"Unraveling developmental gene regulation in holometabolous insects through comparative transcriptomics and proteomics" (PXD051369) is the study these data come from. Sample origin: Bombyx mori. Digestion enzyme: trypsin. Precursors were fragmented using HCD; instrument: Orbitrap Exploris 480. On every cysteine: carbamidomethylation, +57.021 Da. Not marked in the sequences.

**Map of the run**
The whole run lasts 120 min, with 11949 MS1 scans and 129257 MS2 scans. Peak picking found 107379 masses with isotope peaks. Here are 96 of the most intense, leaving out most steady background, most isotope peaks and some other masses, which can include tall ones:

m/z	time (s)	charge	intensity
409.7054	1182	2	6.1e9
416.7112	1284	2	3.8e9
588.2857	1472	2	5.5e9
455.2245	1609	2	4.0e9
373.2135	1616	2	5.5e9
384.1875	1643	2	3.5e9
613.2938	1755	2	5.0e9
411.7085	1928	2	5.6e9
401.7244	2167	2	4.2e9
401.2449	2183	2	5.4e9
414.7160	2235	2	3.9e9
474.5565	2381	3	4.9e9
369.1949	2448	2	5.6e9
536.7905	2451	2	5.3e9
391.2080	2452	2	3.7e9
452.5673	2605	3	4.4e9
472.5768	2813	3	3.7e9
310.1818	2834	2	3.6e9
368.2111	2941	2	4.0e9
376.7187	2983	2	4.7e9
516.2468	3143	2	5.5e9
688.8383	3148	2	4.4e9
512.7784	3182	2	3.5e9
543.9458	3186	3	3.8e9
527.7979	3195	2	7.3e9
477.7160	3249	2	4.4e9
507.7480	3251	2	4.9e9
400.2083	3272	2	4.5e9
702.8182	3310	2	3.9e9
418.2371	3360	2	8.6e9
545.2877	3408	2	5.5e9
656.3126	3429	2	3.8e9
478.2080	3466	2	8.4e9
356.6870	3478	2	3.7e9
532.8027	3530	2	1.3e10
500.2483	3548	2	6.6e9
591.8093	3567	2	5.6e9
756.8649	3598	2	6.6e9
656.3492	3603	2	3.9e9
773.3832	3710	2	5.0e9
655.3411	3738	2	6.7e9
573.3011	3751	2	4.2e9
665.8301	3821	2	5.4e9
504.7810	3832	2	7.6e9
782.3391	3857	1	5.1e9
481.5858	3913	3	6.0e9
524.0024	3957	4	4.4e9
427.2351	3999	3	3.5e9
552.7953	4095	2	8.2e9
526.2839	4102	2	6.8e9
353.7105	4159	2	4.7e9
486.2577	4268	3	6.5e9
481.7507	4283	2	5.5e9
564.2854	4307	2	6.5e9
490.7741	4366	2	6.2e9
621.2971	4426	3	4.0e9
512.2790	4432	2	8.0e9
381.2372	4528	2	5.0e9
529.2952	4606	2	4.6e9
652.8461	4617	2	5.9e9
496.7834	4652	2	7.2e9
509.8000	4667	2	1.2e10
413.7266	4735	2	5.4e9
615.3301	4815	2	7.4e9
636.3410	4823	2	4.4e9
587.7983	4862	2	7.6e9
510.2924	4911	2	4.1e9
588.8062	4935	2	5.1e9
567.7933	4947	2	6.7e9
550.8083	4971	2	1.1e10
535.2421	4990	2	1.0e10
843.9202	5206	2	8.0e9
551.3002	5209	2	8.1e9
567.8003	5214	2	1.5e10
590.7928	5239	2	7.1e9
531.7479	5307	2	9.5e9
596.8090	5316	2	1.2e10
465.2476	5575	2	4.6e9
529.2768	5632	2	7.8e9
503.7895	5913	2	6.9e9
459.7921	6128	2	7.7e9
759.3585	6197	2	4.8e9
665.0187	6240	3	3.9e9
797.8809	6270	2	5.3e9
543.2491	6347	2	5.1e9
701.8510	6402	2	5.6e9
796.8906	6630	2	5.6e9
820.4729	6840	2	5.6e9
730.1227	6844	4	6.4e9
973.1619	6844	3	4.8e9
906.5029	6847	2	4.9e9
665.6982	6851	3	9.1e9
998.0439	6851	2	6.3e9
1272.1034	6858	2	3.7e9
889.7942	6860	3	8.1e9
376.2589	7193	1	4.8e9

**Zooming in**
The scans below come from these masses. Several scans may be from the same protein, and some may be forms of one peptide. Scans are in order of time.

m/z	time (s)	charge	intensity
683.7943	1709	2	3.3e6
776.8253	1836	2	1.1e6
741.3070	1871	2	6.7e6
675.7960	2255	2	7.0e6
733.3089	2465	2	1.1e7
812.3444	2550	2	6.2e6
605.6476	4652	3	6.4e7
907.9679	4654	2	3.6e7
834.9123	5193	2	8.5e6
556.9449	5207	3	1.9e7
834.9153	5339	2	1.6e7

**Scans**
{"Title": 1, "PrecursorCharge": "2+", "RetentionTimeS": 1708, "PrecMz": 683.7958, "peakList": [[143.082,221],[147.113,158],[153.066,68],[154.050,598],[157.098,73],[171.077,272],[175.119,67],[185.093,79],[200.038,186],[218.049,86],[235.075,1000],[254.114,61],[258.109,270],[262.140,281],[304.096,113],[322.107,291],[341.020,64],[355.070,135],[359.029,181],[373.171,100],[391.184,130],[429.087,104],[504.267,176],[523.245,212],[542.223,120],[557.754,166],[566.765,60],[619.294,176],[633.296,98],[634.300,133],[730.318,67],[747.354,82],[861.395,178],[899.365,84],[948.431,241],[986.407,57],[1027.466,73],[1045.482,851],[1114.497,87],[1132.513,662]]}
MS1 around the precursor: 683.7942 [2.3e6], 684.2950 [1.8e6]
What each peak is: y1 +K (147.113), y2 +D (262.140), y3 +E (391.184), y4 +L (504.267), y5 +D (619.294), y6 +Q (747.354), y7 +N (861.395), y8 +S (948.431), y9 +P (1045.482), y9²⁺ (523.245), y10 +S (1132.513), y10²⁺ (566.765), b2 +SM(+15.99) (235.075), b3 +S (322.107), y3-H2O (373.171), y9-H2O (1027.466), y10-H2O (1114.497), y10-H2O²⁺ (557.754), b2-CH4SO (171.077), b3-CH4SO (258.109), b3-H2O (304.096), internal-SP-CO (157.098), internal-SP (185.093), internal-PSNQD (542.223)
What it could be: {"SM(+15.99)SPSNQDLEDK": "99%"}
Protein: Low molecular mass lipoprotein PBMHP-12 (P09335)

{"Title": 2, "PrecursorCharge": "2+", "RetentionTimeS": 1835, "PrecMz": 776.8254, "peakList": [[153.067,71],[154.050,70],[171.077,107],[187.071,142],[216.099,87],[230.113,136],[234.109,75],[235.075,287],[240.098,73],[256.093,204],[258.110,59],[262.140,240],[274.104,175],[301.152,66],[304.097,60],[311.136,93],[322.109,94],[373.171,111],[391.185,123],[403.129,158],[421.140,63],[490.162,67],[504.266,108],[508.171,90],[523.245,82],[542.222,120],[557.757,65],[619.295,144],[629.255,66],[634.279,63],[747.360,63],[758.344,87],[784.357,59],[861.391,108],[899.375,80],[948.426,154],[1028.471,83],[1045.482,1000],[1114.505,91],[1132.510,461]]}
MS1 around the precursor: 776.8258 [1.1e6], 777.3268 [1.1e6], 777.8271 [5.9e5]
Against scan 1, the neutral mass is about 186.06 Da heavier. The peaks in common include scan 1's y4, y5, y6, y7, y8, y9, y9²⁺ and y10. Shifted by that mass: that scan's b2 to 421.140 (b4 here), b3 to 508.171 (b5 here).
What each peak is: y2 +DK (262.140), y3 +E (391.185), y4 +L (504.266), y5 +D (619.295), y6 +Q (747.360), y7 +N (861.391), y8 +S (948.426), y9 +P (1045.482), y9²⁺ (523.245), y10 +S (1132.510), b2 +AD (187.071), b3 +S (274.104), b4 +M(+15.99) (421.140), b5 +S (508.171), y3-H2O (373.171), y10-H2O (1114.505), y10-H2O²⁺ (557.757), b3-H2O (256.093), b4-H2O (403.129), b5-H2O (490.162), internal-SM(+15.99) (235.075), internal-SM(+15.99)S-H2O (304.097), internal-SM(+15.99)S (322.109), internal-PSNQD (542.222)
What it could be: {"ADSM(+15.99)SPSNQDLEDK": "99%"}
Protein: Low molecular mass lipoprotein PBMHP-12 (P09335)

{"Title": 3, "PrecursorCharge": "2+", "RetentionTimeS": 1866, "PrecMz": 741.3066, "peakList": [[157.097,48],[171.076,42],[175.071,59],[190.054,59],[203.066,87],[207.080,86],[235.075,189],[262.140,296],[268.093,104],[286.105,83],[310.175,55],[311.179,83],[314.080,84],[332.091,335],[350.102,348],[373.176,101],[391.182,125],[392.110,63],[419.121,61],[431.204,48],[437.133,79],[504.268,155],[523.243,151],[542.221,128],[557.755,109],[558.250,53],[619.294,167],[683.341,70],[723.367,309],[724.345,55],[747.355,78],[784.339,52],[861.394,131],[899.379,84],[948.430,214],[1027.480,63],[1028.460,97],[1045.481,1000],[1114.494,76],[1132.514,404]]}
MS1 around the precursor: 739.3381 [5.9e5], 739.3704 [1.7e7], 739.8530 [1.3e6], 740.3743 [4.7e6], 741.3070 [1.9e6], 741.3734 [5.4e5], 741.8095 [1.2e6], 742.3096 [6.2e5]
Compared with scan 2, the neutral mass is about 71.04 Da lighter. The peaks in common include that scan's y4, y5, y6, y7, y8, y9, y9²⁺ and y10. Shifted by that mass: that scan's b3 to 203.066 (b2 here), b4 to 350.102 (b3 here), b5 to 437.133 (b4 here).
What each peak is: y2 +DK (262.140), y3 +E (391.182), y4 +L (504.268), y5 +D (619.294), y6 +Q (747.355), y7 +N (861.394), y7²⁺ (431.204), y8 +S (948.430), y9 +P (1045.481), y9²⁺ (523.243), y10 +S (1132.514), b2 +DS (203.066), b3 +M(+15.99) (350.102), b4 +S (437.133), y3-H2O (373.176), y9-NH3 (1028.460), y10-H2O (1114.494), y10-H2O²⁺ (557.755), y10-NH3²⁺ (558.250), b3-CH4SO (286.105), b3-H2O (332.091), b4-H2O (419.121), a2 (175.071), internal-SM(+15.99)-CO (207.080), internal-SM(+15.99) (235.075), internal-PSNQD (542.221)
What it could be: {"DSM(+15.99)SPSNQDLEDK": "99%"}
Protein: Low molecular mass lipoprotein PBMHP-12 (P09335)

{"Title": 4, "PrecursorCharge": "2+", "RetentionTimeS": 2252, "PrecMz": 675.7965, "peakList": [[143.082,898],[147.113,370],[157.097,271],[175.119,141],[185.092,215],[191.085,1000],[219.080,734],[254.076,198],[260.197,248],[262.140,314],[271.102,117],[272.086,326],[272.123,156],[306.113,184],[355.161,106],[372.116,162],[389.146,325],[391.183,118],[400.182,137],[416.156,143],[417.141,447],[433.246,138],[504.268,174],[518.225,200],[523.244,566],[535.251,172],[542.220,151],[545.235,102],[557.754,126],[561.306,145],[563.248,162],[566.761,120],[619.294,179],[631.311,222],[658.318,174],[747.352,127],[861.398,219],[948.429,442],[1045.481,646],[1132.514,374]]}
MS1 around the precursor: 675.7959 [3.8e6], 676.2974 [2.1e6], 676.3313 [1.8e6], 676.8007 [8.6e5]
Relative to scan 1, the neutral mass is about 16.00 Da lighter. Shared peaks include scan 1's y5, y6, y7, y8, y9, y9²⁺, y10 and y10²⁺. Shifted by that mass: scan 1's b2 to 219.080, b3 to 306.113.
What each peak is: y1 +K (147.113), y2 +D (262.140), y3 +E (391.183), y4 +L (504.268), y5 +D (619.294), y6 +Q (747.352), y7 +N (861.398), y8 +S (948.429), y9 +P (1045.481), y9²⁺ (523.244), y10 +S (1132.514), y10²⁺ (566.761), b2 +SM (219.080), b3 +S (306.113), y10-H2O²⁺ (557.754), a2 (191.085), internal-SP-CO (157.097), internal-SP (185.092), internal-SPS (272.123), internal-PSNQD (542.220)
What it could be: {"SMSPSNQDLEDK": "99%"}
Protein: Low molecular mass lipoprotein PBMHP-12 (P09335)

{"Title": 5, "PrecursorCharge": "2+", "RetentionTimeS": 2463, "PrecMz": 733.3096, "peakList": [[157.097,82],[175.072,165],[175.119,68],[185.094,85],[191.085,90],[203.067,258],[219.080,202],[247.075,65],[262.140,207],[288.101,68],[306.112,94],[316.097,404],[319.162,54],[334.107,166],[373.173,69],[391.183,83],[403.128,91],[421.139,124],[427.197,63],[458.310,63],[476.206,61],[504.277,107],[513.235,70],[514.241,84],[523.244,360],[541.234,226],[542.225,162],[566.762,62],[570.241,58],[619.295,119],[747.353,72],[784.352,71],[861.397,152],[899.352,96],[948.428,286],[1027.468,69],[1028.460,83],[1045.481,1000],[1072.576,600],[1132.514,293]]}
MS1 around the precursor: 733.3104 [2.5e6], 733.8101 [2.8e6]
Against scan 3, this peptide measures about 15.99 Da lighter. Recurring here: that scan's y3, y5, y6, y7, y8, y9, y9²⁺ and y10. Shifted by that mass: scan 3's b3 to 334.107, b4 to 421.139.
What each peak is: y2 +DK (262.140), y3 +E (391.183), y5 +DL (619.295), y6 +Q (747.353), y7 +N (861.397), y8 +S (948.428), y9 +P (1045.481), y9²⁺ (523.244), y10 +S (1132.514), y10²⁺ (566.762), b2 +DS (203.067), b3 +M (334.107), b4 +S (421.139), y3-H2O (373.173), y9-H2O (1027.468), y9-NH3 (1028.460), y9-H2O²⁺ (514.241), b3-H2O (316.097), b4-H2O (403.128), a2 (175.072), a3 (306.112), internal-SP-CO (157.097), internal-SP (185.094), internal-SM-CO (191.085), internal-SM (219.080), internal-PSNQ (427.197), internal-PSNQD (542.225)
What it could be: {"DSMSPSNQDLEDK": "99%"}
Protein: Low molecular mass lipoprotein PBMHP-12 (P09335)

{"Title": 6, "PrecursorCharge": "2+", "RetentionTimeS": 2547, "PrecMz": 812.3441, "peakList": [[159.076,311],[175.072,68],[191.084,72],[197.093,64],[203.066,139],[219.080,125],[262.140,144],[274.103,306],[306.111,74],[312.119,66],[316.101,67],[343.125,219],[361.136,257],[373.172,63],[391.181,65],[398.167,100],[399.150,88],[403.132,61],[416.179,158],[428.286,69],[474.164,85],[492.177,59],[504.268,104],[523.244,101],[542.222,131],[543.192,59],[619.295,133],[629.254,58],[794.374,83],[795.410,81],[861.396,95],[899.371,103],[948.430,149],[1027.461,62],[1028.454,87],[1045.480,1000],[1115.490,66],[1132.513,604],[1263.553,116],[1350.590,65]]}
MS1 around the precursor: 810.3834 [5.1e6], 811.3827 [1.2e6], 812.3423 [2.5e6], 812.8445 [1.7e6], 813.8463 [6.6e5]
Relative to scan 5, this peptide measures about 158.07 Da heavier. Recurring here: scan 5's y2, y3, y5, y7, y8, y9, y9²⁺ and y10. Moved by the same mass: scan 5's b2 to 361.136 (b4 here), b3 to 492.177 (b5 here).
What each peak is: y2 +DK (262.140), y3 +E (391.181), y4 +L (504.268), y5 +D (619.295), y7 +NQ (861.396), y8 +S (948.430), y9 +P (1045.480), y9²⁺ (523.244), y10 +S (1132.513), y11 +M (1263.553), y12 +S (1350.590), b2 +SA (159.076), b3 +D (274.103), b4 +S (361.136), b5 +M (492.177), y3-H2O (373.172), y9-H2O (1027.461), y9-NH3 (1028.454), y10-NH3 (1115.490), b4-H2O (343.125), b5-H2O (474.164), internal-DS-CO (175.072), internal-SM-CO (191.084), internal-DS (203.066), internal-SM (219.080), internal-SMS (306.111), internal-PSNQD (542.222)
What it could be: {"SADSMSPSNQDLEDK": "99%"}
Protein: Low molecular mass lipoprotein PBMHP-12 (P09335)

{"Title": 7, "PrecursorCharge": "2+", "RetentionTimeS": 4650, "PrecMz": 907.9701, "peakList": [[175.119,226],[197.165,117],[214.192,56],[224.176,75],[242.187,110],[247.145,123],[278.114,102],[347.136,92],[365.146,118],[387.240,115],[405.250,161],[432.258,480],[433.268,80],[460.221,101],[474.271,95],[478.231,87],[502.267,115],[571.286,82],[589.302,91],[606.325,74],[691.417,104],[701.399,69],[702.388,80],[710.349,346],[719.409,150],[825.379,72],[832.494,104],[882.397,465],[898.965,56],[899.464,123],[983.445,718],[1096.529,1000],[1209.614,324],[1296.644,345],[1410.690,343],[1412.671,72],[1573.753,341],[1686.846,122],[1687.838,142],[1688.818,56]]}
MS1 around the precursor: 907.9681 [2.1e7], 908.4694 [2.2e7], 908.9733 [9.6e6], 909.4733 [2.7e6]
What each peak is: y1 +R (175.119), y4 +SAV (432.258), y6 +YD (710.349), y7 +D (825.379), y8 +G (882.397), y9 +T (983.445), y10 +L (1096.529), y11 +I (1209.614), y12 +S (1296.644), y13 +N (1410.690), y14 +Y (1573.753), y15 +L (1686.846), b2 +KL (242.187), b3 +Y (405.250), b5 +NS (606.325), b6 +I (719.409), b7 +L (832.494), b2-H2O (224.176), b3-H2O (387.240), b4-NH3 (502.267), b5-NH3 (589.302), b6-H2O (701.399), b6-NH3 (702.388), a2 (214.192), a6 (691.417), parent-H2O²⁺ (898.965), parent-NH3²⁺ (899.464), internal-YN (278.114), internal-YNS-H2O (347.136), internal-YNS (365.146), internal-LYNS (478.231), y15 iso1 (1687.838)
What it could be: {"KLYNSILTGDYDSAVR": "99%"}
Protein: Low molecular mass lipoprotein PBMHP-12 (P09335) (or a close relative)

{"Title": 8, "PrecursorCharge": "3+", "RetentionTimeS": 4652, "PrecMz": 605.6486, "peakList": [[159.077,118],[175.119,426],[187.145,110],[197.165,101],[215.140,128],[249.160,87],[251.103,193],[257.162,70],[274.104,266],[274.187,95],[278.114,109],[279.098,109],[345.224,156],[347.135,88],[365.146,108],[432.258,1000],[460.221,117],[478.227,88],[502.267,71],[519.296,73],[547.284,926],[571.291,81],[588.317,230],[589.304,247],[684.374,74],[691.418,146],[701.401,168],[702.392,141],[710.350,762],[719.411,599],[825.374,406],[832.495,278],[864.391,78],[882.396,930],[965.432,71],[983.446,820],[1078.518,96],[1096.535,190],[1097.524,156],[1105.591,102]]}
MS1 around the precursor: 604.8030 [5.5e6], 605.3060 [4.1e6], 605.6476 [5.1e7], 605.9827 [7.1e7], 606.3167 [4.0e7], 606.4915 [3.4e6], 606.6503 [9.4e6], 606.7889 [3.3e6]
The same neutral mass as scan 7, in a different charge state and at about the same time. Recurring here: that scan's b7, y1, y4, y6, y7, y8, y9 and y10.
What each peak is: y1 +R (175.119), y2 +V (274.187), y3 +A (345.224), y4 +S (432.258), y5 +D (547.284), y6 +Y (710.350), y7 +D (825.374), y8 +G (882.396), y9 +T (983.446), y10 +L (1096.535), b4 (519.296), b6 +SI (719.411), b7 +L (832.495), b10 +TGD (1105.591), y2-NH3 (257.162), y8-H2O (864.391), y9-H2O (965.432), y10-H2O (1078.518), b4-NH3 (502.267), b5-H2O (588.317), b5-NH3 (589.304), b6-H2O (701.401), b6-NH3 (702.392), a6 (691.418), internal-TG (159.077), internal-LT-CO (187.145), internal-LT (215.140), internal-DY-CO (251.103), internal-TGD (274.104), internal-YN (278.114), internal-DY (279.098), internal-YNS-H2O (347.135), internal-YNS (365.146)
What it could be: {"KLYNSILTGDYDSAVR": "99%"}
Protein: Low molecular mass lipoprotein PBMHP-12 (P09335) (or a close relative)

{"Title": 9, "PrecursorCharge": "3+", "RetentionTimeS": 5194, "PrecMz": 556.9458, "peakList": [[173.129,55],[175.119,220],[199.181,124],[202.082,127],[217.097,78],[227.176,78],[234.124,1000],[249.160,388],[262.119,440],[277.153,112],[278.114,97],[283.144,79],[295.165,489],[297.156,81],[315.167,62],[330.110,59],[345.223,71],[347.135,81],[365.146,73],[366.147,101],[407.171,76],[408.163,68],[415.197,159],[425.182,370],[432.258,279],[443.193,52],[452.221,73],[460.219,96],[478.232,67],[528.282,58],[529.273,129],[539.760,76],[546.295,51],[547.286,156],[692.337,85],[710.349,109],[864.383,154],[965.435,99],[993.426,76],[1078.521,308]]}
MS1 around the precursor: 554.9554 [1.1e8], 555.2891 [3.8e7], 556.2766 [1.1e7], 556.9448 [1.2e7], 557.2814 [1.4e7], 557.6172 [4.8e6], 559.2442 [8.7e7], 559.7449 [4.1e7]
Compared with scan 8, the neutral mass is about 146.11 Da lighter. Shared peaks include that scan's y1, y3, y4, y5 and y6.
What each peak is: y1 +R (175.119), y3 +AV (345.223), y4 +S (432.258), y5 +D (547.286), y6 +Y (710.349), y8 +GD(-18.01) (864.383), y9 +T (965.435), y10 +L (1078.521), y10²⁺ (539.760), b2 +LY (277.153), b4 +NS (478.232), y5-H2O (529.273), y6-H2O (692.337), b4-H2O (460.219), a2 (249.160), internal-NSI-H2O (297.156), internal-NSI (315.167), internal-YNS-H2O (347.135), internal-YNS (365.146)
What it could be: {"LYNSILTGD(-18.01)YDSAVR": "80%"}
Protein: Low molecular mass lipoprotein PBMHP-12 (P09335) (or a close relative), if the peptide is right

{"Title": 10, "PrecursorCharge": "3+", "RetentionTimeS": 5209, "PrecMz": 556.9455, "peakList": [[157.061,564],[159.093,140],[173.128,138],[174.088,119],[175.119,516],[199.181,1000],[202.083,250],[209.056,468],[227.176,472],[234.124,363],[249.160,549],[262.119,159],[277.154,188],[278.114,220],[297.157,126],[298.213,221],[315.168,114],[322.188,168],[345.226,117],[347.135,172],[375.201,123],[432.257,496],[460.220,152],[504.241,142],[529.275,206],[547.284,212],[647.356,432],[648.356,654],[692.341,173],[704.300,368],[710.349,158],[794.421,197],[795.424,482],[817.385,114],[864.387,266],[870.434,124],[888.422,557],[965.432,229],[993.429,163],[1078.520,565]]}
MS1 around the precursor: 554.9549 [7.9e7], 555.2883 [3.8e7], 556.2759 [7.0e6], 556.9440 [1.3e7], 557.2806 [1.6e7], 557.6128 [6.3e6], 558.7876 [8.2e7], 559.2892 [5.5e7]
What each peak is: -
What it could be: no confident match

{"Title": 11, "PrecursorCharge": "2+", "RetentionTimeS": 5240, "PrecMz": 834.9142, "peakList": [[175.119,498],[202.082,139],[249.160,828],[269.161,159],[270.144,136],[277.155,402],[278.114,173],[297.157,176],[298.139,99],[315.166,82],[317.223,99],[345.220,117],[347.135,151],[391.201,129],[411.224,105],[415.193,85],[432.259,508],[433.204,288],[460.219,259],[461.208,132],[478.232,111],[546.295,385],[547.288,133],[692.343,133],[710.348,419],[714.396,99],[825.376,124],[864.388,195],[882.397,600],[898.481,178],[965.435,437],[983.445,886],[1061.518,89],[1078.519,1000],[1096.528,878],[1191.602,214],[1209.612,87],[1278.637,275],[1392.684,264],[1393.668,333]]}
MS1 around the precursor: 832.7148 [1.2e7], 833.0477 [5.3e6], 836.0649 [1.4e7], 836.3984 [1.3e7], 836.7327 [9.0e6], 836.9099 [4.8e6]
Relative to scan 8, this peptide measures about 146.11 Da lighter. Recurring here: scan 8's y1, y4, y5, y6, y7 and y8.
What each peak is: y1 +R (175.119), y4 +SAV (432.259), y5 +D (547.288), y6 +Y (710.348), y7 +D (825.376), y8 +G (882.397), y9 +T(-18.01) (965.435), y10 +L (1078.519), y11 +I (1191.602), y12 +S (1278.637), y13 +N (1392.684), b2 +LY (277.155), b3 +N (391.201), b4 +S (478.232), y6-H2O (692.343), y8-H2O (864.388), b4-H2O (460.219), b4-NH3 (461.208), a2 (249.160), internal-NS (202.082), internal-YN (278.114), internal-NSI-H2O (297.157), internal-NSI (315.166)
What it could be: {"LYNSILT(-18.01)GDYDSAVR": "85%"}
Protein: Low molecular mass lipoprotein PBMHP-12 (P09335) (or a close relative)

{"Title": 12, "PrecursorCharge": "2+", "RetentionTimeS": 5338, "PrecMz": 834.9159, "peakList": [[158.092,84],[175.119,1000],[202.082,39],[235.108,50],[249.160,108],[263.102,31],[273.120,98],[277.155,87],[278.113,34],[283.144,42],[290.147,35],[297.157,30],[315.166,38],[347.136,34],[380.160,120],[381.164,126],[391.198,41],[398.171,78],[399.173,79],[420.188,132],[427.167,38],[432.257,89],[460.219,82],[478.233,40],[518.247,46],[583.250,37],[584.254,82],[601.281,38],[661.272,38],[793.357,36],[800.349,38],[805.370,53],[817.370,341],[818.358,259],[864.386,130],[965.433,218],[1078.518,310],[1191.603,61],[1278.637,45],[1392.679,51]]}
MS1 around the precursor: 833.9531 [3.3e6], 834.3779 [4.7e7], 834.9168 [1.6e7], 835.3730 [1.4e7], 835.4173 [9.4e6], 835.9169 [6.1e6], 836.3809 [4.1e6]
What each peak is: y1 +R (175.119), y4 +SAV (432.257), y8 (864.386), y9 +T (965.433), y10 +L (1078.518), y11 +I (1191.603), y12 +S (1278.637), y13 +N (1392.679), b2 +LY (277.155), b3 +N (391.198), b4 +S (478.233), y1-NH3 (158.092), b4-H2O (460.219), a2 (249.160), internal-NS (202.082), internal-YN (278.113), internal-NSI-H2O (297.157), internal-NSI (315.166)
What it could be: {"LYNSILTGD(-18.01)YDSAVR": "45%", "LYNSILTGDYD(-18.01)SAVR": "45%"}
Localization is not certain.
Protein: Low molecular mass lipoprotein PBMHP-12 (P09335) (or a close relative)

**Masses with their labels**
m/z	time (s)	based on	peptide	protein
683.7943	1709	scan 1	SM(+15.99)SPSNQDLEDK	Low molecular mass lipoprotein PBMHP-12 (P09335)
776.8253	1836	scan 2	ADSM(+15.99)SPSNQDLEDK	Low molecular mass lipoprotein PBMHP-12 (P09335)
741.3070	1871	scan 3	DSM(+15.99)SPSNQDLEDK	Low molecular mass lipoprotein PBMHP-12 (P09335)
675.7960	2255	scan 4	SMSPSNQDLEDK	Low molecular mass lipoprotein PBMHP-12 (P09335)
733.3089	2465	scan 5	DSMSPSNQDLEDK	Low molecular mass lipoprotein PBMHP-12 (P09335)
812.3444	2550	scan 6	SADSMSPSNQDLEDK	Low molecular mass lipoprotein PBMHP-12 (P09335)
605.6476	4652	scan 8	KLYNSILTGDYDSAVR	Low molecular mass lipoprotein PBMHP-12 (P09335) (or a close relative)
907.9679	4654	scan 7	KLYNSILTGDYDSAVR	Low molecular mass lipoprotein PBMHP-12 (P09335) (or a close relative)
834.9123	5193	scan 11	LYNSILT(-18.01)GDYDSAVR	Low molecular mass lipoprotein PBMHP-12 (P09335) (or a close relative)
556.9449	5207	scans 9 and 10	LYNSILTGD(-18.01)YDSAVR (uncertain)	Low molecular mass lipoprotein PBMHP-12 (P09335) (or a close relative), if the peptide is right
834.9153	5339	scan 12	LYNSILTGD(-18.01)YDSAVR (site uncertain)	Low molecular mass lipoprotein PBMHP-12 (P09335) (or a close relative)

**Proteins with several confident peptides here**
- Scans 1, 2, 3, 4, 5, 6, 7, 8, 11 and 12: 6 peptides of Low molecular mass lipoprotein PBMHP-12 (P09335). These scans cover residues 22-51 of its 264 residues. 2 of the peptides could also come from a close relative. Scan 9 may belong here too.